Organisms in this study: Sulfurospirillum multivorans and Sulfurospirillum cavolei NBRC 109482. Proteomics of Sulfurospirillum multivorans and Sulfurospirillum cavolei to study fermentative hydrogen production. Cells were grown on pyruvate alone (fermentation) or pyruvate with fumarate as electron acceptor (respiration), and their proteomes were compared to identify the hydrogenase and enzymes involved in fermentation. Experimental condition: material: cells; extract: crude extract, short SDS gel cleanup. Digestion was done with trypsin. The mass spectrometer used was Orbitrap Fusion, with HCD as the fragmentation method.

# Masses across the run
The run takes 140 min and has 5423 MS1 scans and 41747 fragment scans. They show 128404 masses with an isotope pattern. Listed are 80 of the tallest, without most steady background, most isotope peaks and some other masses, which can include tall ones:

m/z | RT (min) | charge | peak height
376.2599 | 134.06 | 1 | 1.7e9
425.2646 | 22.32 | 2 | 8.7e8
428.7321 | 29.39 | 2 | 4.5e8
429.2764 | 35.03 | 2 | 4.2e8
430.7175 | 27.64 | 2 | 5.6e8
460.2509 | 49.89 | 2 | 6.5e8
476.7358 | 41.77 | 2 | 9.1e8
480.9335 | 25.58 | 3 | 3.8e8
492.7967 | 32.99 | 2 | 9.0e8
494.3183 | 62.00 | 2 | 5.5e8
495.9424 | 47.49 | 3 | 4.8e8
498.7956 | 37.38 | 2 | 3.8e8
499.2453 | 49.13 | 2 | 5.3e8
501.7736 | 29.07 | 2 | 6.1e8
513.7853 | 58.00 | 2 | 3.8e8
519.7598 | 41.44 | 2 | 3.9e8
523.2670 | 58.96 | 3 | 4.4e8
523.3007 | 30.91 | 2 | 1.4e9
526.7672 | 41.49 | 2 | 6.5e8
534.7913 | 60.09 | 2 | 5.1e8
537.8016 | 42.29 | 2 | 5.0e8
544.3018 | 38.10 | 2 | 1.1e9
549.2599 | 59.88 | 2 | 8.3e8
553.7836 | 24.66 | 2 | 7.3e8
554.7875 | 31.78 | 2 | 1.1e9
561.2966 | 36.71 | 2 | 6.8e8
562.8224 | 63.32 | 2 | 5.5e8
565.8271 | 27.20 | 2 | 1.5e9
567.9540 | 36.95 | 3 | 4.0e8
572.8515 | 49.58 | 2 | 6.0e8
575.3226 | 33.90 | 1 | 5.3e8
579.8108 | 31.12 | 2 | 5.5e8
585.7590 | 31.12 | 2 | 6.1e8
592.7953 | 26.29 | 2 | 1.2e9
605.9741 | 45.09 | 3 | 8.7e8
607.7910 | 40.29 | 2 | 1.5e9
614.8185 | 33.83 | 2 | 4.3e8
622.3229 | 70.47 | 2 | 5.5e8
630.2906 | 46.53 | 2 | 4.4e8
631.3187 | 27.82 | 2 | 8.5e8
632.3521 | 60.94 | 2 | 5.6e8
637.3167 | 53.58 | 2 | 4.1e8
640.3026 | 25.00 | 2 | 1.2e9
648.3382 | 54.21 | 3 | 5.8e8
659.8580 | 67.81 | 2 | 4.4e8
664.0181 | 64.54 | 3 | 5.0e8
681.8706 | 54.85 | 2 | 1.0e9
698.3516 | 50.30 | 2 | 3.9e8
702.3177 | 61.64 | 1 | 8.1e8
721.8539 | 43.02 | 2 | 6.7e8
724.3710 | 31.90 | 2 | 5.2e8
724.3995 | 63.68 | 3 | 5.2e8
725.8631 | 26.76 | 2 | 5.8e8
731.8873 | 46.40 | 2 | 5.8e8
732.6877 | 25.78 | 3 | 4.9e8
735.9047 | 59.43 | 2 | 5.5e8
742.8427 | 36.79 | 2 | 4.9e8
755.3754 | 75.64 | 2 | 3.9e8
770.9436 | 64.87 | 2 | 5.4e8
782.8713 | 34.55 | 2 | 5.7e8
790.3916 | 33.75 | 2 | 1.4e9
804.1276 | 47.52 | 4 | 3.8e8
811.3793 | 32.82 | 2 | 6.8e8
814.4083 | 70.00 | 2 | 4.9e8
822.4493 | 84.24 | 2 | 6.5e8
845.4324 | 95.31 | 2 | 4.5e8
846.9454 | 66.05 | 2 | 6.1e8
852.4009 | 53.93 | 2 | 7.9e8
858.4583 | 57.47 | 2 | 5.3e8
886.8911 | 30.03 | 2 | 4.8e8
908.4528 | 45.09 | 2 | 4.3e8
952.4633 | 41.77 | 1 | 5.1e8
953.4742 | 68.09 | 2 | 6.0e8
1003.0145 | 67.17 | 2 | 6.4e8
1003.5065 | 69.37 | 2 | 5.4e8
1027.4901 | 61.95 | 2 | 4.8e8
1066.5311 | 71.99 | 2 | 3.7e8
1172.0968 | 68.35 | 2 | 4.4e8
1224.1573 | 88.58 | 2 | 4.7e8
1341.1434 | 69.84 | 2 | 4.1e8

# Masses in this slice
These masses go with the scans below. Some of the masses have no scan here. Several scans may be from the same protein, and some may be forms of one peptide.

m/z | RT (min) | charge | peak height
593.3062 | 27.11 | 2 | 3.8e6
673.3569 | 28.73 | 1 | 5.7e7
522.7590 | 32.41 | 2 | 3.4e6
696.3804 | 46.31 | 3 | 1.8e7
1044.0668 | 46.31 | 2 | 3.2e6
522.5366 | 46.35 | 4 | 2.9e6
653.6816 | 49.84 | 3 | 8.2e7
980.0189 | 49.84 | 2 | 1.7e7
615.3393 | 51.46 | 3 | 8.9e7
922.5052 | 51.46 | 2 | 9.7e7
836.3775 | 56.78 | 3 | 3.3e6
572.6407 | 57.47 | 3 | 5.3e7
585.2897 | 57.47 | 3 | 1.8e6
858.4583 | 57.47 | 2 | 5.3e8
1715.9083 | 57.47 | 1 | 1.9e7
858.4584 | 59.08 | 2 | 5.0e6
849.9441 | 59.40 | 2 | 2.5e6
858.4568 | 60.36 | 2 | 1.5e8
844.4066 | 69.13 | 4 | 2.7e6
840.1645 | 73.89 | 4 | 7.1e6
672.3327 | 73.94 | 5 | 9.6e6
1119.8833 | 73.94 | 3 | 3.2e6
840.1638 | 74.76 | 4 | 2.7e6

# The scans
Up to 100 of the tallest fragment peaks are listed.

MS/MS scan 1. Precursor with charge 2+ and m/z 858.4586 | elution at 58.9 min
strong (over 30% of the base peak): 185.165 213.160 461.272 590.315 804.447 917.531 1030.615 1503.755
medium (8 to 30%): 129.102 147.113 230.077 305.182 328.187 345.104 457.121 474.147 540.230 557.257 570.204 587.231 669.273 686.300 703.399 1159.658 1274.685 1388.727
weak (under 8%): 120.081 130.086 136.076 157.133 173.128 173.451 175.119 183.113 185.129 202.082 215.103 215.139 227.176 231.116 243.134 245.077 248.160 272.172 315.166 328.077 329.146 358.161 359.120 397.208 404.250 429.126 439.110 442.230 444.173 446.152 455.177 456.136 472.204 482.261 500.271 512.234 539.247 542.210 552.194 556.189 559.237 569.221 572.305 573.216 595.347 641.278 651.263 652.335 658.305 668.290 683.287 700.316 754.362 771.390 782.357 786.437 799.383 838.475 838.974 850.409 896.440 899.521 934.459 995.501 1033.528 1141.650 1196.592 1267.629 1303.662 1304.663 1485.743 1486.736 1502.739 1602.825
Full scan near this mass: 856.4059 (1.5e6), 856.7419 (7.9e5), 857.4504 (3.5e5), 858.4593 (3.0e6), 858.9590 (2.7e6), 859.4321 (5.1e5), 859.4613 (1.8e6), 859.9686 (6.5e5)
Rank 1: IVDNDEIITIEGVGTK 0.99
Source protein: Aldehyde oxidoreductase (SMUL_2101, A0AA86AMD8)
Peak assignments:
129.10  y(1)-H2O
130.09  y(1)-NH3
147.11  y(1)
185.17  a(2)
202.08  int. DN-CO
213.16  b(2)
215.10  int. VD
215.14  int. IT
227.18  int. II
230.08  int. DN
243.13  int. EI
245.08  int. DE
248.16  y(2)
305.18  y(3)
315.17  int. GVGT
328.19  b(3)
329.15  int. VDN
345.10  int. DND
358.16  int. DEI
359.12  int. NDE
404.25  y(4)
442.23  b(4)
444.17  int. VDND
461.27  y(5)
472.20  int. NDEI
474.15  int. DNDE
539.25  b(5)-H2O
540.23  b(5)-NH3
557.26  b(5)
572.31  y(6)-H2O
590.32  y(6)
658.31  a(6)
668.29  b(6)-H2O
669.27  b(6)-NH3
686.30  b(6)
703.40  y(7)
771.39  a(7)
782.36  b(7)-NH3
786.44  y(8)-H2O
799.38  b(7)
804.45  y(8)
899.52  y(9)-H2O
917.53  y(9)
995.50  b(9)-H2O
1030.62  y(10)
1141.65  y(11)-H2O
1159.66  y(11)
1274.69  y(12)
1388.73  y(13)
1485.74  y(14)-H2O
1486.74  y(14)-NH3
1503.76  y(14)
1602.83  y(15)

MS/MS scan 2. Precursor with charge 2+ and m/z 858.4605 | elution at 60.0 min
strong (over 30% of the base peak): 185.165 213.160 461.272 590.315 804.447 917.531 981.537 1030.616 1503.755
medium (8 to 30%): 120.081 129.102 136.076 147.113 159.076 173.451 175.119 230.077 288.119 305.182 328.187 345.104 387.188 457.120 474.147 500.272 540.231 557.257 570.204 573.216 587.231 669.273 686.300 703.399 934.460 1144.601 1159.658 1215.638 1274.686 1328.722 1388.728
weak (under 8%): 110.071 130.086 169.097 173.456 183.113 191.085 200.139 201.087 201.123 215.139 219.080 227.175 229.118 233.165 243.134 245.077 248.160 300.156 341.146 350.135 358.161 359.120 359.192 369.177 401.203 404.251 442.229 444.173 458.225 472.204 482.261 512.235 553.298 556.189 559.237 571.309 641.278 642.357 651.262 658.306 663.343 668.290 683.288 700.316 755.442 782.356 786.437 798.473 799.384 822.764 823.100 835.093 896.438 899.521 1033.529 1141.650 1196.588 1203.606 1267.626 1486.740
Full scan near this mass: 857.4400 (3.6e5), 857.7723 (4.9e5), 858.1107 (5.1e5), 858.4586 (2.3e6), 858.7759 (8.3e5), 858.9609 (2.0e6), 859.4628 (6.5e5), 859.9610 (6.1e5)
The same precursor as scan 1. The peaks in common include scan 1's y(7), y(8), y(9), y(10), y(11), y(12), y(13) and y(14).
Rank 1: IVDNDEIITIEGVGTK 0.99
Source protein: Aldehyde oxidoreductase (SMUL_2101, A0AA86AMD8)
Peak assignments:
129.10  y(1)-H2O
130.09  y(1)-NH3
147.11  y(1)
185.17  a(2)
213.16  b(2)
215.14  int. IT
227.18  int. II
230.08  int. DN
243.13  int. EI
245.08  int. DE
248.16  y(2)
300.16  int. IEG
305.18  y(3)
328.19  b(3)
345.10  int. DND
358.16  int. DEI
359.12  int. NDE
401.20  int. TIEG
404.25  y(4)
442.23  b(4)
444.17  int. VDND
461.27  y(5)
472.20  int. NDEI
474.15  int. DNDE
540.23  b(5)-NH3
557.26  b(5)
590.32  y(6)
658.31  a(6)
668.29  b(6)-H2O
669.27  b(6)-NH3
686.30  b(6)
703.40  y(7)
782.36  b(7)-NH3
786.44  y(8)-H2O
799.38  b(7)
804.45  y(8)
899.52  y(9)-H2O
917.53  y(9)
1030.62  y(10)
1141.65  y(11)-H2O
1159.66  y(11)
1274.69  y(12)
1388.73  y(13)
1486.74  y(14)-NH3
1503.76  y(14)
Probably co-isolated: SAEVIAYPELGPEAIR, 2+, precursor 857.96. Ions: b(2) 159.08, y(1) 175.12, b(3) 288.12, b(4) 387.19, b(5) 500.27, b(6) 571.31, y(6) 642.36, y(7) 755.44, y(9) 981.54, y(10) 1144.60, y(11) 1215.64, y(12) 1328.72

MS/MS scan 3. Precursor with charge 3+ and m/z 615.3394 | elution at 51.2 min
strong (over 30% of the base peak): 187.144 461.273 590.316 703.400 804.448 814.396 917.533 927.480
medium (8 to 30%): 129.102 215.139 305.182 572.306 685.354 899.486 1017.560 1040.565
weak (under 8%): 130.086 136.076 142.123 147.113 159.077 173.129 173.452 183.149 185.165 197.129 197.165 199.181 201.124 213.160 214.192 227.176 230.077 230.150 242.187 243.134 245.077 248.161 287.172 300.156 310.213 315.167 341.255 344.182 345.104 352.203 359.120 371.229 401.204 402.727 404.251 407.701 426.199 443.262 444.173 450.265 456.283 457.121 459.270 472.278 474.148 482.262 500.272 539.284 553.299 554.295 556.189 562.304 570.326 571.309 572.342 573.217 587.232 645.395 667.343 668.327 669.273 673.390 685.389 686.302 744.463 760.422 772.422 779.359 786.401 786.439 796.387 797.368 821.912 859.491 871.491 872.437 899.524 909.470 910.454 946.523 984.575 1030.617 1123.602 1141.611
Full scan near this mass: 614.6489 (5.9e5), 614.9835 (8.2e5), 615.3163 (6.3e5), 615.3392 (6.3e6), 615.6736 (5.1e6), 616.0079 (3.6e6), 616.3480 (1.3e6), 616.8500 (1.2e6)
Against scan 2, the neutral mass is about 128.09 Da heavier. Shared peaks include scan 2's y(3), y(4), y(5), y(6), y(7), y(8), y(9) and y(10). Moved by the same mass: that scan's b(2) to 341.26 (b(3) here), b(3) to 456.28 (b(4) here), b(4) to 570.33 (b(5) here), b(5) to 685.35 (b(6) here), b(6) to 814.40 (b(7) here).
Rank 1: KIVDNDEIITIEGVGTK 0.99
Source protein: Aldehyde oxidoreductase (SMUL_2101, A0AA86AMD8)
Peak assignments:
129.10  y(1)-H2O
130.09  y(1)-NH3
147.11  y(1)
159.08  int. GT
185.17  int. IV-CO
187.14  int. IT-CO
197.13  int. IT-H2O
199.18  int. II-CO
213.16  int. IV
214.19  a(2)
215.14  int. IT
227.18  int. II
230.08  int. DN
230.15  y(2)-H2O
242.19  b(2)
243.13  int. EI
245.08  int. DE
248.16  y(2)
287.17  y(3)-H2O
300.16  int. IEG
305.18  y(3)
315.17  int. GVGT
341.26  b(3)
344.18  int. TIE
345.10  int. DND
352.20  y(7)++
359.12  int. NDE
401.20  int. TIEG
402.73  y(8)++
404.25  y(4)
407.70  b(7)++
443.26  y(5)-H2O
444.17  int. VDND
450.27  y(9)-H2O++
456.28  b(4)
459.27  y(9)++
461.27  y(5)
474.15  int. DNDE
553.30  b(5)-NH3
562.30  b(10)-H2O++
570.33  b(5)
571.31  b(10)++
572.31  y(6)-H2O
590.32  y(6)
667.34  b(6)-H2O
668.33  b(6)-NH3
685.35  b(6)
685.39  y(7)-H2O
703.40  y(7)
786.40  a(7)
786.44  y(8)-H2O
796.39  b(7)-H2O
797.37  b(7)-NH3
804.45  y(8)
814.40  b(7)
899.49  a(8)
899.52  y(9)-H2O
909.47  b(8)-H2O
910.45  b(8)-NH3
917.53  y(9)
927.48  b(8)
1030.62  y(10)
1040.57  b(9)
1123.60  b(10)-H2O
1141.61  b(10)

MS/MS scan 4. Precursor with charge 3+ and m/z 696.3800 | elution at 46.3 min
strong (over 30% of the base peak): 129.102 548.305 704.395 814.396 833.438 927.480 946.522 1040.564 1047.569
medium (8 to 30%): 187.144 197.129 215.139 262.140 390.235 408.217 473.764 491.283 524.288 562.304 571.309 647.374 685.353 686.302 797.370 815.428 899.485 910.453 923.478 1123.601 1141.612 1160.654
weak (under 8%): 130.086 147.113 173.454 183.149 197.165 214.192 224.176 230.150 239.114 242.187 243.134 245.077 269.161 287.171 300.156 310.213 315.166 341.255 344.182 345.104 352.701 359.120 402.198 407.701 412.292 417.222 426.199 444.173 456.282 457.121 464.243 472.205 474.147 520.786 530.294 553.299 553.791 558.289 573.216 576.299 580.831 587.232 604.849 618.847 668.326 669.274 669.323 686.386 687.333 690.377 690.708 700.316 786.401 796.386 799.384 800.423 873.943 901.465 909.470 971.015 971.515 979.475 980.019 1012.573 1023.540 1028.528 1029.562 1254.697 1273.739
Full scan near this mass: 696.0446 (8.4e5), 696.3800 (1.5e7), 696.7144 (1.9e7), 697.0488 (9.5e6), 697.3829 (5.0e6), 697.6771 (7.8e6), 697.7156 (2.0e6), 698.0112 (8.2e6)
Compared with scan 3, the neutral mass is about 243.12 Da heavier. Recurring here: scan 3's b(6), b(7), b(7)++, b(8), b(9), b(10), b(10)++ and y(1). Moved by the same mass: that scan's y(2) to 491.28 (y(4) here), y(3) to 548.31 (y(5) here), y(4) to 647.37 (y(6) here), y(5) to 704.40 (y(7) here), y(6) to 833.44 (y(8) here).
Rank 1: KIVDNDEIITIEGVGTKDK 0.99
Source protein: Aldehyde oxidoreductase (SMUL_2101, A0AA86AMD8)
Peak assignments:
129.10  y(1)-H2O
130.09  y(1)-NH3
147.11  y(1)
187.14  int. IT-CO
197.13  int. IT-H2O
214.19  a(2)
215.14  int. IT
224.18  b(2)-H2O
230.15  int. TK
242.19  b(2)
243.13  int. EI
245.08  int. DE
262.14  y(2)
269.16  int. GTK-H2O
287.17  int. GTK
300.16  int. IEG
315.17  int. GVGT
341.26  b(3)
344.18  int. TIE
345.10  int. DND
352.70  y(7)++
359.12  int. NDE
390.24  y(3)
402.20  int. GTKD
407.70  b(7)++
408.22  y(8)-H2O++
417.22  y(8)++
444.17  int. VDND
456.28  b(4)
464.24  b(8)++
472.21  int. NDEI
473.76  y(9)++
474.15  int. DNDE
491.28  y(4)
520.79  b(9)++
524.29  y(10)++
530.29  y(5)-H2O
548.31  y(5)
553.30  b(5)-NH3
562.30  b(10)-H2O++
571.31  b(10)++
580.83  y(11)++
618.85  b(11)-H2O++
647.37  y(6)
668.33  b(6)-NH3
685.35  b(6)
686.39  y(7)-H2O
690.38  parent-H2O+++
690.71  parent-NH3+++
704.40  y(7)
786.40  a(7)
796.39  b(7)-H2O
797.37  b(7)-NH3
814.40  b(7)
815.43  y(8)-H2O
833.44  y(8)
873.94  y(16)++
899.49  a(8)
909.47  b(8)-H2O
910.45  b(8)-NH3
923.48  y(17)++
927.48  b(8)
946.52  y(9)
971.02  b(18)++
971.52  b(18)++ isotope
980.02  y(18)++
1012.57  a(9)
1023.54  b(9)-NH3
1029.56  y(10)-H2O
1040.56  b(9)
1047.57  y(10)
1123.60  b(10)-H2O
1141.61  b(10)
1160.65  y(11)
1254.70  b(11)
1273.74  y(12)

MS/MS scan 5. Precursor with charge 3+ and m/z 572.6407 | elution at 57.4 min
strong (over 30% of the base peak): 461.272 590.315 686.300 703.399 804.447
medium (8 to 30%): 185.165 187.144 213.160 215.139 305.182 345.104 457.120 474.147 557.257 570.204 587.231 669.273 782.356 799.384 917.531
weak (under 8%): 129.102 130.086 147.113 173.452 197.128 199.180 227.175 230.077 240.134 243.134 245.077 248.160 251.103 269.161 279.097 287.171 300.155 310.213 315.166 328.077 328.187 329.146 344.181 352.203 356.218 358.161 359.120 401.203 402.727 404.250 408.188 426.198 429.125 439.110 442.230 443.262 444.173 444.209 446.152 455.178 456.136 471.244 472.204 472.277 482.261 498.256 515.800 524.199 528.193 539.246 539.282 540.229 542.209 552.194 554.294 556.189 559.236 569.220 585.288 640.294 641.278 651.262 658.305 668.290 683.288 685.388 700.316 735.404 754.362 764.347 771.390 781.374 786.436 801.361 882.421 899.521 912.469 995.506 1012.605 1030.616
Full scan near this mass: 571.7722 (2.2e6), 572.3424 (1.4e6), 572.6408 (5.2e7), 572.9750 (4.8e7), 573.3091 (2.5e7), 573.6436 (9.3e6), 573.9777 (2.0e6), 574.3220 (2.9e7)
The same neutral mass as scan 1, in a different charge state. Recurring here: scan 1's y(3), y(4), y(5), y(6), y(7), y(8), y(9) and y(10).
Rank 1: IVDNDEIITIEGVGTK 0.99
Source protein: Aldehyde oxidoreductase (SMUL_2101, A0AA86AMD8)
Peak assignments:
129.10  y(1)-H2O
130.09  y(1)-NH3
147.11  y(1)
185.17  a(2)
187.14  int. IT-CO
197.13  int. IT-H2O
199.18  int. II-CO
213.16  b(2)
215.14  int. IT
227.18  int. II
230.08  int. DN
243.13  int. EI
245.08  int. DE
248.16  y(2)
287.17  y(3)-H2O
300.16  int. IEG
305.18  y(3)
315.17  int. GVGT
328.19  b(3)
329.15  int. VDN
344.18  int. TIE
345.10  int. DND
352.20  y(7)++
356.22  int. EII
358.16  int. DEI
359.12  int. NDE
401.20  int. TIEG
402.73  y(8)++
404.25  y(4)
442.23  b(4)
443.26  y(5)-H2O
444.17  int. VDND
461.27  y(5)
471.24  int. DEII
472.20  int. NDEI
474.15  int. DNDE
539.25  b(5)-H2O
540.23  b(5)-NH3
557.26  b(5)
590.32  y(6)
658.31  a(6)
668.29  b(6)-H2O
669.27  b(6)-NH3
685.39  y(7)-H2O
686.30  b(6)
703.40  y(7)
771.39  a(7)
781.37  b(7)-H2O
782.36  b(7)-NH3
786.44  y(8)-H2O
799.38  b(7)
804.45  y(8)
899.52  y(9)-H2O
912.47  b(8)
917.53  y(9)
995.51  b(9)-H2O
1012.61  y(10)-H2O
1030.62  y(10)

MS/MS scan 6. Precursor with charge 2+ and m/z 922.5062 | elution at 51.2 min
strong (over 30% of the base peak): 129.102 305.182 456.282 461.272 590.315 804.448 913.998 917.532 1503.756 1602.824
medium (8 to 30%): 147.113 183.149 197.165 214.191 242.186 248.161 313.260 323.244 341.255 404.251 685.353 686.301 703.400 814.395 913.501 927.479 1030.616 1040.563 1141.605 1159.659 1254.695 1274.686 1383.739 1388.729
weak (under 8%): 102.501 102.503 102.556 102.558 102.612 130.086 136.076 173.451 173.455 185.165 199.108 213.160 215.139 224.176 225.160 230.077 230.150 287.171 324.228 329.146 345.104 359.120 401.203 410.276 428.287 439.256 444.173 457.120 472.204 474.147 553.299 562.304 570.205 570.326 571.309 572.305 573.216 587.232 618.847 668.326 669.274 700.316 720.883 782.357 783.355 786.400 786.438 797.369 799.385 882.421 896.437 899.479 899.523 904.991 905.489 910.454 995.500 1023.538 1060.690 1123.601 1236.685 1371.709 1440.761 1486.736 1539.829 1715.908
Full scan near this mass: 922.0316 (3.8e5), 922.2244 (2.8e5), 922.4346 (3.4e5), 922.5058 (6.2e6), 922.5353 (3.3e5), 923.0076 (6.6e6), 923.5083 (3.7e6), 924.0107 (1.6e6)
Same neutral mass as scan 3, in a different charge state and at about the same time. Shared peaks include scan 3's y(3), y(4), y(5), y(6), y(7), y(8), y(9) and y(10).
Rank 1: KIVDNDEIITIEGVGTK 0.99
Source protein: Aldehyde oxidoreductase (SMUL_2101, A0AA86AMD8)
Peak assignments:
129.10  y(1)-H2O
130.09  y(1)-NH3
147.11  y(1)
185.17  int. IV-CO
213.16  int. IV
214.19  a(2)
215.14  int. IT
224.18  b(2)-H2O
225.16  b(2)-NH3
230.08  int. DN
230.15  y(2)-H2O
242.19  b(2)
248.16  y(2)
287.17  y(3)-H2O
305.18  y(3)
313.26  a(3)
323.24  b(3)-H2O
324.23  b(3)-NH3
329.15  int. VDN
341.26  b(3)
345.10  int. DND
359.12  int. NDE
401.20  int. TIEG
404.25  y(4)
428.29  a(4)
439.26  b(4)-NH3
444.17  int. VDND
456.28  b(4)
461.27  y(5)
472.20  int. NDEI
474.15  int. DNDE
553.30  b(5)-NH3
562.30  b(10)-H2O++
570.33  b(5)
571.31  b(10)++
572.31  y(6)-H2O
590.32  y(6)
618.85  b(11)-H2O++
668.33  b(6)-NH3
685.35  b(6)
703.40  y(7)
720.88  b(13)++
786.40  a(7)
786.44  y(8)-H2O
797.37  b(7)-NH3
804.45  y(8)
814.40  b(7)
899.48  a(8)
899.52  y(9)-H2O
910.45  b(8)-NH3
913.50  parent-H2O++
914.00  parent-NH3++
917.53  y(9)
927.48  b(8)
1023.54  b(9)-NH3
1030.62  y(10)
1040.56  b(9)
1123.60  b(10)-H2O
1141.61  b(10)
1159.66  y(11)
1236.69  b(11)-H2O
1254.70  b(11)
1274.69  y(12)
1371.71  y(13)-NH3
1383.74  b(12)
1388.73  y(13)
1440.76  b(13)
1486.74  y(14)-NH3
1503.76  y(14)
1539.83  b(14)
1602.82  y(15)
1715.91  y(16)

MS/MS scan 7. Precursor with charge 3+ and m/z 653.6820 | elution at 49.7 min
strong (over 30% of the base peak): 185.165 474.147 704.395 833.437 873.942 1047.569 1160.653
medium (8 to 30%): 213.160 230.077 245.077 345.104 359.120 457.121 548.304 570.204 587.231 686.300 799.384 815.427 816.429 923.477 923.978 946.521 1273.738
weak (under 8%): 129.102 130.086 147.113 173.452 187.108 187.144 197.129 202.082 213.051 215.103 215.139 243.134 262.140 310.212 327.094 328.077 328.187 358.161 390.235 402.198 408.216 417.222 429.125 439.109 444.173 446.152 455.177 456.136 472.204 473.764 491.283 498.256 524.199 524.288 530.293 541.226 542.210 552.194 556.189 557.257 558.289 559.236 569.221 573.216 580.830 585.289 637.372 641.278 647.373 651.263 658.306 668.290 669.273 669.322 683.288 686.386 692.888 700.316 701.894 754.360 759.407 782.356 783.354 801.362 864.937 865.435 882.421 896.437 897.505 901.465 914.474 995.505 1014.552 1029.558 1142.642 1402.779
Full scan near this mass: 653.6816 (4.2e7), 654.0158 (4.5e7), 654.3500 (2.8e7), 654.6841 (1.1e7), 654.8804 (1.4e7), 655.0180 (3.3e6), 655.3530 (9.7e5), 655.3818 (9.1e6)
Relative to scan 4, the neutral mass is about 128.09 Da lighter. Recurring here: that scan's y(9)++, y(10), y(10)++, y(11), y(11)++, y(12), y(16)++ and y(17)++. Shifted by that mass: that scan's b(3) to 213.16 (b(2) here), b(4) to 328.19 (b(3) here), b(6) to 557.26 (b(5) here), b(7) to 686.30 (b(6) here), b(8) to 799.38 (b(7) here).
Rank 1: IVDNDEIITIEGVGTKDK 0.99
Source protein: Aldehyde oxidoreductase (SMUL_2101, A0AA86AMD8)
Peak assignments:
129.10  y(1)-H2O
130.09  y(1)-NH3
147.11  y(1)
185.17  a(2)
187.11  y(3)-NH3++
187.14  int. IT-CO
197.13  int. IT-H2O
202.08  int. DN-CO
213.16  b(2)
215.10  int. VD
215.14  int. IT
230.08  int. DN
243.13  int. EI
245.08  int. DE
262.14  y(2)
328.19  b(3)
345.10  int. DND
358.16  int. DEI
359.12  int. NDE
390.24  y(3)
402.20  int. GTKD
408.22  y(8)-H2O++
417.22  y(8)++
444.17  int. VDND
472.20  int. NDEI
473.76  y(9)++
474.15  int. DNDE
491.28  y(4)
524.29  y(10)++
530.29  y(5)-H2O
548.30  y(5)
557.26  b(5)
580.83  y(11)++
637.37  y(12)++
647.37  y(6)
658.31  a(6)
668.29  b(6)-H2O
669.27  b(6)-NH3
686.30  b(6)
686.39  y(7)-H2O
692.89  y(13)-H2O++
701.89  y(13)++
704.40  y(7)
759.41  y(14)++
782.36  b(7)-NH3
799.38  b(7)
815.43  y(8)-H2O
816.43  y(15)++
833.44  y(8)
864.94  y(16)-H2O++
865.44  y(16)-NH3++
873.94  y(16)++
914.47  y(17)-H2O++
923.48  y(17)++
923.98  y(17)++ isotope
946.52  y(9)
995.51  b(9)-H2O
1029.56  y(10)-H2O
1047.57  y(10)
1142.64  y(11)-H2O
1160.65  y(11)
1273.74  y(12)
1402.78  y(13)

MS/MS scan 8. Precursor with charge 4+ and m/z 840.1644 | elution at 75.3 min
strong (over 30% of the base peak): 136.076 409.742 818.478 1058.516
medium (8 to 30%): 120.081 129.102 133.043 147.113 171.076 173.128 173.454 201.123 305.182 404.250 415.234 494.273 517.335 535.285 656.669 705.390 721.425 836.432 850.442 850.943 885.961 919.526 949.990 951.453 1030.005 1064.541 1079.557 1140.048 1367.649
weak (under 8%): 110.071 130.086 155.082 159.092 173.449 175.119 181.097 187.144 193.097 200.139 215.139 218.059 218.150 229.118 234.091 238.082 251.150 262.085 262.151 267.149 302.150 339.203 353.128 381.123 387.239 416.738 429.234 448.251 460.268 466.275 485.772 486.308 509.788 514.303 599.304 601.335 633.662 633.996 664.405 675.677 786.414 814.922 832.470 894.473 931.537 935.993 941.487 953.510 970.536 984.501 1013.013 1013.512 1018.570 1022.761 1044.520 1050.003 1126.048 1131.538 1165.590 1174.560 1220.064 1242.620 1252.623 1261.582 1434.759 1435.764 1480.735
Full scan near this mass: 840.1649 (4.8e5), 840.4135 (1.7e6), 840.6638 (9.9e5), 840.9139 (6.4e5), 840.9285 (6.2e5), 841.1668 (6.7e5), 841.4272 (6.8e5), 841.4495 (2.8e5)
Rank 1: DKLHPLQVSWMVHGAAQC[+57.0215]GYC[+57.0215]TPGFIVSAK 0.99
Source protein: Aldehyde oxidoreductase (SMUL_2101, A0AA86AMD8)
Peak assignments:
110.07  imm H
120.08  imm F
129.10  y(1)-H2O
130.09  y(1)-NH3
133.04  imm C(cam)
136.08  imm Y
147.11  y(1)
155.08  int. PG
159.09  imm W
200.14  y(2)-H2O
201.12  y(2)-NH3
218.06  int. C[+57.0215]G
218.15  y(2)
234.09  int. C[+57.0215]T-CO
251.15  int. LH
262.09  int. C[+57.0215]T
302.15  int. PGF
305.18  y(3)
339.20  b(3)-H2O
381.12  int. C[+57.0215]GY
404.25  y(4)
409.74  y(8)++
415.23  int. PGFI
416.74  b(7)++
460.27  y(9)++
466.28  b(8)++
494.27  b(4)
509.79  b(9)++
514.30  int. PGFIV
517.34  y(5)
601.34  int. PGFIVS
633.66  b(17)+++
634.00  b(17)+++ isotope
664.41  y(6)
721.43  y(7)
786.41  b(13)++
814.92  b(14)++
818.48  y(8)
832.47  b(7)
850.44  b(15)++
850.94  b(15)++ isotope
885.96  b(16)++
919.53  y(9)
931.54  b(8)
949.99  b(17)++
1018.57  b(9)
1030.01  b(18)++
1050.00  b(19)-NH3++
1058.52  b(19)++
1079.56  y(10)
1131.54  b(20)-NH3++
1140.05  b(20)++
1220.06  b(21)++
1242.62  y(11)
1261.58  b(22)-H2O++
1434.76  b(12)
1435.76  b(12) isotope

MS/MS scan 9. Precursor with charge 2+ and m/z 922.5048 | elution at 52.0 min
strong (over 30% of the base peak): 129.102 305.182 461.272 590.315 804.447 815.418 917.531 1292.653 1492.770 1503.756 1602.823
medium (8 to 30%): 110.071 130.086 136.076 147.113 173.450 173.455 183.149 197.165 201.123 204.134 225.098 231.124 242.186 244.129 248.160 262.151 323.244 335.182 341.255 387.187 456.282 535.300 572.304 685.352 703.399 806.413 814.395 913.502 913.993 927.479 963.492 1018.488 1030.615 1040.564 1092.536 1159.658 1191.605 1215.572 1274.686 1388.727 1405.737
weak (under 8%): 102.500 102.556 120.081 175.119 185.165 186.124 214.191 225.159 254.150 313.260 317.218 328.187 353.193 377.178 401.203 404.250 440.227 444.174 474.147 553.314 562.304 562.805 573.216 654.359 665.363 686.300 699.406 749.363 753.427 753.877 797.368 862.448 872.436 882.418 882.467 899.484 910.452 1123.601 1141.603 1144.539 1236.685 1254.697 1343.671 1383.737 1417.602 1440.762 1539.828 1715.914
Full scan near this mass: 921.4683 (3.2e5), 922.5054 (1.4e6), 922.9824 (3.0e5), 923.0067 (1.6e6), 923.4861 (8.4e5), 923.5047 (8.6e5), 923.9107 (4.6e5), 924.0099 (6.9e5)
Same neutral mass as scan 3, at another charge. The peaks in common include that scan's y(3), y(4), y(5), y(6), y(7), y(8), y(9) and y(10).
Rank 1: KIVDNDEIITIEGVGTK 0.99
Source protein: Aldehyde oxidoreductase (SMUL_2101, A0AA86AMD8)
Peak assignments:
129.10  y(1)-H2O
130.09  y(1)-NH3
147.11  y(1)
214.19  a(2)
225.16  b(2)-NH3
242.19  b(2)
248.16  y(2)
305.18  y(3)
313.26  a(3)
323.24  b(3)-H2O
328.19  int. IVD
341.26  b(3)
401.20  int. TIEG
404.25  y(4)
444.17  int. VDND
456.28  b(4)
461.27  y(5)
474.15  int. DNDE
562.30  b(10)-H2O++
562.81  b(10)-H2O++ isotope
572.30  y(6)-H2O
590.32  y(6)
685.35  b(6)
703.40  y(7)
797.37  b(7)-NH3
804.45  y(8)
814.40  b(7)
899.48  a(8)
910.45  b(8)-NH3
913.50  parent-H2O++
913.99  parent-NH3++
917.53  y(9)
927.48  b(8)
1030.62  y(10)
1040.56  b(9)
1123.60  b(10)-H2O
1141.60  b(10)
1159.66  y(11)
1236.69  b(11)-H2O
1254.70  b(11)
1274.69  y(12)
1383.74  b(12)
1388.73  y(13)
1440.76  b(13)
1503.76  y(14)
1539.83  b(14)
1602.82  y(15)
1715.91  y(16)
Probably co-isolated: SKHSITVETLQMIDSR, 2+, precursor 922.98. Ions: y(1) 175.12, y(2) 262.15, b(3) 353.19, y(3) 377.18, b(4) 440.23, b(5) 553.31, b(6) 654.36, y(6) 749.36, b(7) 753.43, y(7) 862.45, b(8) 882.47, y(8) 963.49, y(9) 1092.54, y(10) 1191.61, y(11) 1292.65, y(12) 1405.74, y(13) 1492.77

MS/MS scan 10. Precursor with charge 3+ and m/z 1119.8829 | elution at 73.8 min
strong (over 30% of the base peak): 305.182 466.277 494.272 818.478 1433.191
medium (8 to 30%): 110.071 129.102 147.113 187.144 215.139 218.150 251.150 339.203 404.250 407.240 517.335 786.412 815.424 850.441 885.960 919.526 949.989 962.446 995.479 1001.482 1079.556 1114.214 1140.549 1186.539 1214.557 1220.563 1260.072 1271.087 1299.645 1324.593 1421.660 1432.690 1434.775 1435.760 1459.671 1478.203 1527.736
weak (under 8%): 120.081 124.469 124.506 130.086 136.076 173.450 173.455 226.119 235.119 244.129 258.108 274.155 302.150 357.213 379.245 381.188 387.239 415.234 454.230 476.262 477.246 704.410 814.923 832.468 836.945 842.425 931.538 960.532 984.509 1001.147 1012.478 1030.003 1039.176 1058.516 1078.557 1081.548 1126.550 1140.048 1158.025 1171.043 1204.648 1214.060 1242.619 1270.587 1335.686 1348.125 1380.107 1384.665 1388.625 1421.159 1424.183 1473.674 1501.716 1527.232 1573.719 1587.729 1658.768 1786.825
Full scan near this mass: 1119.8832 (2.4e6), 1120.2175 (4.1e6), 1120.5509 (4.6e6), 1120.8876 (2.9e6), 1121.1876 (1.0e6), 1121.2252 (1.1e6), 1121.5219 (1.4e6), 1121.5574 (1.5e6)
The same neutral mass as scan 8, at another charge. Shared peaks include scan 8's y(2), y(3), y(4), y(5), y(8), y(9), y(10) and y(11).
Rank 1: DKLHPLQVSWMVHGAAQC[+57.0215]GYC[+57.0215]TPGFIVSAK 0.99
Source protein: Aldehyde oxidoreductase (SMUL_2101, A0AA86AMD8)
Peak assignments:
110.07  imm H
120.08  imm F
129.10  y(1)-H2O
130.09  y(1)-NH3
136.08  imm Y
147.11  y(1)
218.15  y(2)
226.12  b(2)-H2O
235.12  int. HP
244.13  b(2)
251.15  int. LH
302.15  int. PGF
305.18  y(3)
339.20  b(3)-H2O
357.21  b(3)
379.25  int. KLH
404.25  y(4)
415.23  int. PGFI
466.28  a(4)
476.26  b(4)-H2O
477.25  b(4)-NH3
494.27  b(4)
517.34  y(5)
704.41  b(6)
786.41  b(13)++
814.92  b(14)++
818.48  y(8)
832.47  b(7)
850.44  b(15)++
885.96  b(16)++
919.53  y(9)
931.54  b(8)
949.99  b(17)++
962.45  y(18)++
1001.15  y(27)+++
1030.00  b(18)++
1058.52  b(19)++
1079.56  y(10)
1081.55  y(29)+++
1114.21  parent-NH3+++
1140.05  b(20)++
1140.55  b(20)++ isotope
1204.65  b(10)
1214.06  y(22)++
1214.56  y(22)++ isotope
1242.62  y(11)
1270.59  b(22)++
1271.09  b(22)++ isotope
1299.65  y(12)
1335.69  b(11)
1421.16  b(25)++
1421.66  b(25)++ isotope
1424.18  y(26)-NH3++
1432.69  y(26)++
1433.19  y(26)++ isotope
1459.67  y(13)
1527.23  b(27)++
1527.74  b(27)++ isotope
1587.73  y(14)
1658.77  y(15)
1786.83  y(17)

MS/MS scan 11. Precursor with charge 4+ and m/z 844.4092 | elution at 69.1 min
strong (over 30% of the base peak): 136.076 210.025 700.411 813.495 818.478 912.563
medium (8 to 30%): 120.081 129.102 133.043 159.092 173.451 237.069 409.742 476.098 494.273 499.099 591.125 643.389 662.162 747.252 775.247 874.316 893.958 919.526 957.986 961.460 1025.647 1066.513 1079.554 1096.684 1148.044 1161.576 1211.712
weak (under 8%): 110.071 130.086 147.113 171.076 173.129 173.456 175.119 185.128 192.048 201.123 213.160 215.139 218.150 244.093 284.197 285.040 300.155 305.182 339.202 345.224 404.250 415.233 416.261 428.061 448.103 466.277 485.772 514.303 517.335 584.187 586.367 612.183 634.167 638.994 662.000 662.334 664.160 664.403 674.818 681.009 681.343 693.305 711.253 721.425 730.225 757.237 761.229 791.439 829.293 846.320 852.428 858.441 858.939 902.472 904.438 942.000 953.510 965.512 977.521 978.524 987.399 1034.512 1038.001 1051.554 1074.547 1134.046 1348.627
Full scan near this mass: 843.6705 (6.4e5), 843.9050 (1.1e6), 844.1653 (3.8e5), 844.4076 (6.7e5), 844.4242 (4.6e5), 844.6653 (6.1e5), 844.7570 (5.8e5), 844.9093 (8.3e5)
Rank 1: DKLHPLQVSWM[+15.9949]VHGAAQC[+57.0215]GYC[+57.0215]TPGFIVSAK at M+1 0.55; or DKLHPLQVSW[+15.9949]MVHGAAQC[+57.0215]GYC[+57.0215]TPGFIVSAK at M+1 0.15; or DKLHPLQVSWMVH[+15.9949]GAAQC[+57.0215]GYC[+57.0215]TPGFIVSAK at M+1 0.15
Source protein: Aldehyde oxidoreductase (SMUL_2101, A0AA86AMD8)
Peak assignments (best match):
110.07  imm H
120.08  imm F
129.10  y(1)-H2O
130.09  y(1)-NH3
133.04  imm C(cam)
136.08  imm Y
147.11  y(1)
159.09  imm W
201.12  y(2)-NH3
218.15  y(2)
305.18  y(3)
339.20  b(3)-H2O
404.25  y(4)
409.74  y(8)++
415.23  int. PGFI
466.28  b(8)++
494.27  b(4)
514.30  int. PGFIV
517.34  y(5)
638.99  b(17)+++
664.40  y(6)
721.43  y(7)
818.48  y(8)
858.44  b(15)++
858.94  b(15)++ isotope
893.96  b(16)++
919.53  y(9)
957.99  b(17)++
1038.00  b(18)++
1066.51  b(19)++
1079.55  y(10)
1148.04  b(20)++

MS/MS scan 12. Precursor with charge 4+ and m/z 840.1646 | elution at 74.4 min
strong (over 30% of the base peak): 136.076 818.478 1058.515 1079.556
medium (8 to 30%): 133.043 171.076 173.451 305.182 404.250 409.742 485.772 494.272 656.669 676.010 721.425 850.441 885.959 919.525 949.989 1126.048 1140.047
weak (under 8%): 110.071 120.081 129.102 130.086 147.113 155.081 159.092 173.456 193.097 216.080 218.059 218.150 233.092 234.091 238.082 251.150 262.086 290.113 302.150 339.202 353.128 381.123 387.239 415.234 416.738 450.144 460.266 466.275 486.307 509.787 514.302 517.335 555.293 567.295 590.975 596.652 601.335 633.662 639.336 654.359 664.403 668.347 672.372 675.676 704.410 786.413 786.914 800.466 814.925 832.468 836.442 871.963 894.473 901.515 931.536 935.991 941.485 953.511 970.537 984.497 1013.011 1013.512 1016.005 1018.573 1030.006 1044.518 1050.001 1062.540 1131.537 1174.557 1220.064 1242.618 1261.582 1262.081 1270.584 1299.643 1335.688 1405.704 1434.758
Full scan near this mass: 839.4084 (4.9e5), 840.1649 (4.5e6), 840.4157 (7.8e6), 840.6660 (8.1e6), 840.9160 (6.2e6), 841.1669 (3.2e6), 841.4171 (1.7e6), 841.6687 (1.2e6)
The same precursor as scan 8. Recurring here: scan 8's y(6), y(7), y(8), y(8)++, y(9), y(9)++, y(10) and y(11).
Rank 1: DKLHPLQVSWMVHGAAQC[+57.0215]GYC[+57.0215]TPGFIVSAK 0.99
Source protein: Aldehyde oxidoreductase (SMUL_2101, A0AA86AMD8)
Peak assignments:
110.07  imm H
120.08  imm F
129.10  y(1)-H2O
130.09  y(1)-NH3
133.04  imm C(cam)
136.08  imm Y
147.11  y(1)
155.08  int. PG
159.09  imm W
218.06  int. C[+57.0215]G
218.15  y(2)
234.09  int. C[+57.0215]T-CO
251.15  int. LH
262.09  int. C[+57.0215]T
302.15  int. PGF
305.18  y(3)
339.20  b(3)-H2O
381.12  int. C[+57.0215]GY
404.25  y(4)
409.74  y(8)++
415.23  int. PGFI
416.74  b(7)++
460.27  y(9)++
466.28  b(8)++
494.27  b(4)
509.79  b(9)++
514.30  int. PGFIV
517.34  y(5)
567.30  b(15)+++
590.98  b(16)+++
601.34  int. PGFIVS
633.66  b(17)+++
664.40  y(6)
668.35  b(11)++
704.41  b(6)
721.43  y(7)
786.41  b(13)++
786.91  b(13)++ isotope
800.47  y(8)-H2O
814.93  b(14)++
818.48  y(8)
832.47  b(7)
850.44  b(15)++
885.96  b(16)++
901.52  y(9)-H2O
919.53  y(9)
931.54  b(8)
949.99  b(17)++
1018.57  b(9)
1030.01  b(18)++
1050.00  b(19)-NH3++
1058.52  b(19)++
1079.56  y(10)
1131.54  b(20)-NH3++
1140.05  b(20)++
1220.06  b(21)++
1242.62  y(11)
1261.58  b(22)-H2O++
1262.08  b(22)-NH3++
1270.58  b(22)++
1299.64  y(12)
1335.69  b(11)
1434.76  b(12)

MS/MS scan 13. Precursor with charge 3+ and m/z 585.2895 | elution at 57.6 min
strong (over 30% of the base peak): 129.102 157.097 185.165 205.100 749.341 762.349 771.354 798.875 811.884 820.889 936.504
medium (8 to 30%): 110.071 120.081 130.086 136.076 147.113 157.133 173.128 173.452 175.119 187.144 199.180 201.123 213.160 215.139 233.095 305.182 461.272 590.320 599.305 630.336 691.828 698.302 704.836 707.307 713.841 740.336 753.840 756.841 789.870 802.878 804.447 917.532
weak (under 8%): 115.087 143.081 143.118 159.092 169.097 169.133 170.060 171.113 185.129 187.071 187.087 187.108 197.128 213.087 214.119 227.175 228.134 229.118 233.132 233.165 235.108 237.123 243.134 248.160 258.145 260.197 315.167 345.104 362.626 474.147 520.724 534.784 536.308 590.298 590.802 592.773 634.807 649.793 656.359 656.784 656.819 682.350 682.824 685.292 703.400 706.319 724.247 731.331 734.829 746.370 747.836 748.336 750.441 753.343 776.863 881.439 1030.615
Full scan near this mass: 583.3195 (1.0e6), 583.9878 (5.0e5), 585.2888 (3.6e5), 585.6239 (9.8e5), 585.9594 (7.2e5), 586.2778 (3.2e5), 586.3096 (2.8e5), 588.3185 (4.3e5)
Compared with scan 2, the neutral mass is about 37.94 Da heavier. Recurring here: that scan's y(2), y(3), y(5), y(6), y(7), y(8), y(9) and y(10). Shifted by that mass: scan 2's b(6) to 724.25.
Rank 1: IVDNDEIITIEGVGTK with a calcium ion in place of two protons (+37.947 Da) (unlocalised) 0.90
Source protein: Aldehyde oxidoreductase (SMUL_2101, A0AA86AMD8)
Peak assignments:
129.10  y(1)-H2O
130.09  y(1)-NH3
147.11  y(1)
157.10  int. GV
185.17  a(2)
187.07  int. EG
187.14  int. IT-CO
197.13  int. IT-H2O
199.18  int. II-CO
213.16  b(2)
214.12  int. GVG
215.14  int. IT
227.18  int. II
243.13  int. IE
248.16  y(2)
258.15  int. VGT
305.18  y(3)
315.17  int. GVGT
345.10  int. DND
461.27  y(5)
590.30  y(11)-H2O++
590.32  y(6)
599.31  y(11)++
656.82  y(12)++
703.40  y(7)
704.84  y(13)-H2O++
713.84  y(13)++
724.25  b(6)
762.35  y(14)-H2O++
771.35  y(14)++
804.45  y(8)
811.88  y(15)-H2O++
820.89  y(15)++
917.53  y(9)
1030.62  y(10)

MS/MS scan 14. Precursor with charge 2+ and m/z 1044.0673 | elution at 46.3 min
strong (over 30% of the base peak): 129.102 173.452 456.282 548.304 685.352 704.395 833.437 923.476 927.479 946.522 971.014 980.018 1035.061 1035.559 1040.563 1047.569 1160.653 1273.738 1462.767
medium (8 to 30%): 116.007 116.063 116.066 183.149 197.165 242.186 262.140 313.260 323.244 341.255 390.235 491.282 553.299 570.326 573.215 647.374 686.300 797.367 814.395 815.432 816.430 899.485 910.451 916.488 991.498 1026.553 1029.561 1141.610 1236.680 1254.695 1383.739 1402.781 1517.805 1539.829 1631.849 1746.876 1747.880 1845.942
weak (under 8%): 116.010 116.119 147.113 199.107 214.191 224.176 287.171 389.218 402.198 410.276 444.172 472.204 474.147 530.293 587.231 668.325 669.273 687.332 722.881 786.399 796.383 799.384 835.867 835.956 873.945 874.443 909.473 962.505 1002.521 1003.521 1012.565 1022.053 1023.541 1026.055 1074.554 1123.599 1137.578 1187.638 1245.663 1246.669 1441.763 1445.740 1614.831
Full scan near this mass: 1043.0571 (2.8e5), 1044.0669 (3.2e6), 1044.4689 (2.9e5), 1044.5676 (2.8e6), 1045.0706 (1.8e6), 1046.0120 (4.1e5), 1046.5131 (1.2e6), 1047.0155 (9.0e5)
Same neutral mass as scan 4, in a different charge state and at about the same time. Shared peaks include scan 4's y(8), y(9), y(10), y(11), y(12), y(16)++, y(17)++ and y(18)++.
Rank 1: KIVDNDEIITIEGVGTKDK 0.99
Source protein: Aldehyde oxidoreductase (SMUL_2101, A0AA86AMD8)
Peak assignments:
129.10  y(1)-H2O
147.11  y(1)
214.19  a(2)
224.18  b(2)-H2O
242.19  b(2)
262.14  y(2)
287.17  int. GTK
313.26  a(3)
323.24  b(3)-H2O
341.26  b(3)
390.24  y(3)
402.20  int. GTKD
444.17  int. VDND
456.28  b(4)
472.20  int. NDEI
474.15  int. DNDE
491.28  y(4)
530.29  y(5)-H2O
548.30  y(5)
553.30  b(5)-NH3
570.33  b(5)
647.37  y(6)
668.33  b(6)-NH3
685.35  b(6)
704.40  y(7)
786.40  a(7)
796.38  b(7)-H2O
797.37  b(7)-NH3
814.40  b(7)
815.43  y(8)-H2O
816.43  y(15)++
833.44  y(8)
873.95  y(16)++
874.44  y(16)++ isotope
899.49  a(8)
909.47  b(8)-H2O
910.45  b(8)-NH3
923.48  y(17)++
927.48  b(8)
946.52  y(9)
962.51  b(18)-NH3++
971.01  b(18)++
980.02  y(18)++
1012.57  a(9)
1023.54  b(9)-NH3
1029.56  y(10)-H2O
1035.06  parent-H2O++
1035.56  parent-NH3++
1040.56  b(9)
1047.57  y(10)
1123.60  b(10)-H2O
1141.61  b(10)
1160.65  y(11)
1236.68  b(11)-H2O
1254.70  b(11)
1273.74  y(12)
1383.74  b(12)
1402.78  y(13)
1517.81  y(14)
1539.83  b(14)
1614.83  y(15)-NH3
1631.85  y(15)
1746.88  y(16)
1747.88  y(16) isotope
1845.94  y(17)

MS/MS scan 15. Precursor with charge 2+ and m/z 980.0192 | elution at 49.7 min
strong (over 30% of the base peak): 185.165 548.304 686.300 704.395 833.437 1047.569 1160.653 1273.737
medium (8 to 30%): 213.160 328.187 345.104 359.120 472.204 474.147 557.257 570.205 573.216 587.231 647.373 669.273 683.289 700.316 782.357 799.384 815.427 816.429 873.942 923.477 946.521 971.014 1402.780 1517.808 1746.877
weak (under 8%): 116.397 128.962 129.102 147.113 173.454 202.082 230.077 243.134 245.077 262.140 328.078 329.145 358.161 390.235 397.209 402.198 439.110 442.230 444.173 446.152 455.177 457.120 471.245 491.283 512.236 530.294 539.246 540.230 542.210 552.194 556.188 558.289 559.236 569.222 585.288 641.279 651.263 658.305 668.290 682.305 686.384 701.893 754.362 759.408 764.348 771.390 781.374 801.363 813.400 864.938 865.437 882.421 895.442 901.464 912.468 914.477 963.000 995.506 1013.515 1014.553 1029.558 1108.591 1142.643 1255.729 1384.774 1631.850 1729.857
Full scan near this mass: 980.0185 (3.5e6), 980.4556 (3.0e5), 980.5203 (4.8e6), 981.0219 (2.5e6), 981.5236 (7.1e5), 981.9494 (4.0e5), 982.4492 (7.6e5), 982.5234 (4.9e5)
Same neutral mass as scan 7, in a different charge state and at about the same time. The peaks in common include that scan's y(11), y(12), y(13), y(13)++, y(14)++, y(15)++, y(16)++ and y(17)++.
Rank 1: IVDNDEIITIEGVGTKDK 0.99
Source protein: Aldehyde oxidoreductase (SMUL_2101, A0AA86AMD8)
Peak assignments:
129.10  y(1)-H2O
147.11  y(1)
185.17  a(2)
202.08  int. DN-CO
213.16  b(2)
230.08  int. DN
243.13  int. EI
245.08  int. DE
262.14  y(2)
328.19  b(3)
329.15  int. VDN
345.10  int. DND
358.16  int. DEI
359.12  int. NDE
390.24  y(3)
402.20  int. GTKD
442.23  b(4)
444.17  int. VDND
471.25  int. DEII
472.20  int. NDEI
474.15  int. DNDE
491.28  y(4)
530.29  y(5)-H2O
539.25  b(5)-H2O
540.23  b(5)-NH3
548.30  y(5)
557.26  b(5)
647.37  y(6)
658.31  a(6)
668.29  b(6)-H2O
669.27  b(6)-NH3
686.30  b(6)
686.38  y(7)-H2O
701.89  y(13)++
704.40  y(7)
759.41  y(14)++
771.39  a(7)
781.37  b(7)-H2O
782.36  b(7)-NH3
799.38  b(7)
815.43  y(8)-H2O
816.43  y(15)++
833.44  y(8)
864.94  y(16)-H2O++
865.44  y(16)-NH3++
873.94  y(16)++
895.44  b(8)-NH3
912.47  b(8)
914.48  y(17)-H2O++
923.48  y(17)++
946.52  y(9)
971.01  parent-H2O++
995.51  b(9)-H2O
1013.52  b(9)
1029.56  y(10)-H2O
1047.57  y(10)
1108.59  b(10)-H2O
1142.64  y(11)-H2O
1160.65  y(11)
1255.73  y(12)-H2O
1273.74  y(12)
1384.77  y(13)-H2O
1402.78  y(13)
1517.81  y(14)
1631.85  y(15)
1729.86  y(16)-NH3
1746.88  y(16)

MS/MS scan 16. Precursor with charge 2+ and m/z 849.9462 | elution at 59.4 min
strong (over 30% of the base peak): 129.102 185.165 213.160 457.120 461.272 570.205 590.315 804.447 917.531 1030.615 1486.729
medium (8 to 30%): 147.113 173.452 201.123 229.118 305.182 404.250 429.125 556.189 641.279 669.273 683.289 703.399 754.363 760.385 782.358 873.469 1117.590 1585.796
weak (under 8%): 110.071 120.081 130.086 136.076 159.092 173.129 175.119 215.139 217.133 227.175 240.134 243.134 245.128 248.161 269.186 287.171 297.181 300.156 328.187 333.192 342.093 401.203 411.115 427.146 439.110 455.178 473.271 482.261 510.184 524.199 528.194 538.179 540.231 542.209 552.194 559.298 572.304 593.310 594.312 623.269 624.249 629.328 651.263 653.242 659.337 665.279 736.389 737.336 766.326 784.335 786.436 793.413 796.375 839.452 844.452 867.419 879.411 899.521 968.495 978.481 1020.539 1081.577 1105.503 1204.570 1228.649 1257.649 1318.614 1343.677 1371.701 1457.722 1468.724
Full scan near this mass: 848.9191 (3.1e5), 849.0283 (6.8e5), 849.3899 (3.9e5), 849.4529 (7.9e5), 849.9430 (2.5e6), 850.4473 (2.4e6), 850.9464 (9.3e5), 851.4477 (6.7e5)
Rank 1: IVDN[-17.0265]DEIITIEGVGTK 0.45; or something unlisted 0.55
Source protein: Aldehyde oxidoreductase (SMUL_2101, A0AA86AMD8), if the peptide is right
Peak assignments:
129.10  y(1)-H2O
130.09  y(1)-NH3
147.11  y(1)
185.17  a(2)
213.16  b(2)
215.14  int. IT
227.18  int. II
243.13  int. EI
248.16  y(2)
287.17  y(3)-H2O
300.16  int. IEG
305.18  y(3)
328.19  b(3)
342.09  int. N[-17.0265]DE
401.20  int. TIEG
404.25  y(4)
427.15  int. VDN[-17.0265]D
455.18  int. N[-17.0265]DEI
457.12  int. DN[-17.0265]DE
461.27  y(5)
540.23  b(5)
572.30  y(6)-H2O
590.32  y(6)
629.33  y(12)-NH3++
641.28  a(6)
651.26  b(6)-H2O
669.27  b(6)
703.40  y(7)
754.36  a(7)
782.36  b(7)
786.44  y(8)-H2O
804.45  y(8)
899.52  y(9)-H2O
917.53  y(9)
978.48  b(9)-H2O
1030.62  y(10)
1257.65  y(12)-NH3
1371.70  y(13)
1468.72  y(14)-H2O
1486.73  y(14)
1585.80  y(15)

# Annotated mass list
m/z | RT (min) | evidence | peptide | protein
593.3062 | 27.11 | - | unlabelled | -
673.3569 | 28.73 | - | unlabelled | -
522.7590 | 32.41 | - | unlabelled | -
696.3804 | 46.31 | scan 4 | KIVDNDEIITIEGVGTKDK | Aldehyde oxidoreductase (A0AA86AMD8)
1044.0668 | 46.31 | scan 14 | KIVDNDEIITIEGVGTKDK | Aldehyde oxidoreductase (A0AA86AMD8)
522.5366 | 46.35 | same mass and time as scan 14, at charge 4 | KIVDNDEIITIEGVGTKDK | Aldehyde oxidoreductase (A0AA86AMD8)
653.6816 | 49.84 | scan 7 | IVDNDEIITIEGVGTKDK | Aldehyde oxidoreductase (A0AA86AMD8)
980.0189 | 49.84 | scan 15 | IVDNDEIITIEGVGTKDK | Aldehyde oxidoreductase (A0AA86AMD8)
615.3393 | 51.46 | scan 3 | KIVDNDEIITIEGVGTK | Aldehyde oxidoreductase (A0AA86AMD8)
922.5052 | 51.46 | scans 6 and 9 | KIVDNDEIITIEGVGTK | Aldehyde oxidoreductase (A0AA86AMD8)
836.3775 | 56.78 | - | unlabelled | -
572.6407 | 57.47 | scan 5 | IVDNDEIITIEGVGTK | Aldehyde oxidoreductase (A0AA86AMD8)
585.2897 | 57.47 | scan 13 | IVDNDEIITIEGVGTK + a calcium ion in place of two protons (+37.947 Da) (site open) | Aldehyde oxidoreductase (A0AA86AMD8)
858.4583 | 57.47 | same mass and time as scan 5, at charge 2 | IVDNDEIITIEGVGTK | Aldehyde oxidoreductase (A0AA86AMD8)
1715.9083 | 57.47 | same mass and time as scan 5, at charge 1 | IVDNDEIITIEGVGTK | Aldehyde oxidoreductase (A0AA86AMD8)
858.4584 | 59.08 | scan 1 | IVDNDEIITIEGVGTK | Aldehyde oxidoreductase (A0AA86AMD8)
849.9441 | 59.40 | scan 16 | IVDN[-17.0265]DEIITIEGVGTK (only a guess) | Aldehyde oxidoreductase (A0AA86AMD8), if the peptide is right
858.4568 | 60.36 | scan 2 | IVDNDEIITIEGVGTK | Aldehyde oxidoreductase (A0AA86AMD8)
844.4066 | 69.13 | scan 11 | DKLHPLQVSWM[+15.9949]VHGAAQC[+57.0215]GYC[+57.0215]TPGFIVSAK at M+1 (site uncertain) | Aldehyde oxidoreductase (A0AA86AMD8)
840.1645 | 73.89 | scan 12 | DKLHPLQVSWMVHGAAQC[+57.0215]GYC[+57.0215]TPGFIVSAK | Aldehyde oxidoreductase (A0AA86AMD8)
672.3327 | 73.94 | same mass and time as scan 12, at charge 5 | DKLHPLQVSWMVHGAAQC[+57.0215]GYC[+57.0215]TPGFIVSAK | Aldehyde oxidoreductase (A0AA86AMD8)
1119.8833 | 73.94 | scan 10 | DKLHPLQVSWMVHGAAQC[+57.0215]GYC[+57.0215]TPGFIVSAK | Aldehyde oxidoreductase (A0AA86AMD8)
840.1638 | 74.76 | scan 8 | DKLHPLQVSWMVHGAAQC[+57.0215]GYC[+57.0215]TPGFIVSAK | Aldehyde oxidoreductase (A0AA86AMD8)

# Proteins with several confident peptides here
- Scans 1, 2, 3, 4, 5, 6, 7, 8, 9, 10, 11, 12, 13, 14 and 15: 5 peptides of Aldehyde oxidoreductase (SMUL_2101, A0AA86AMD8). These scans cover residues 66-112 of its 906 residues. Scan 16 may belong here too.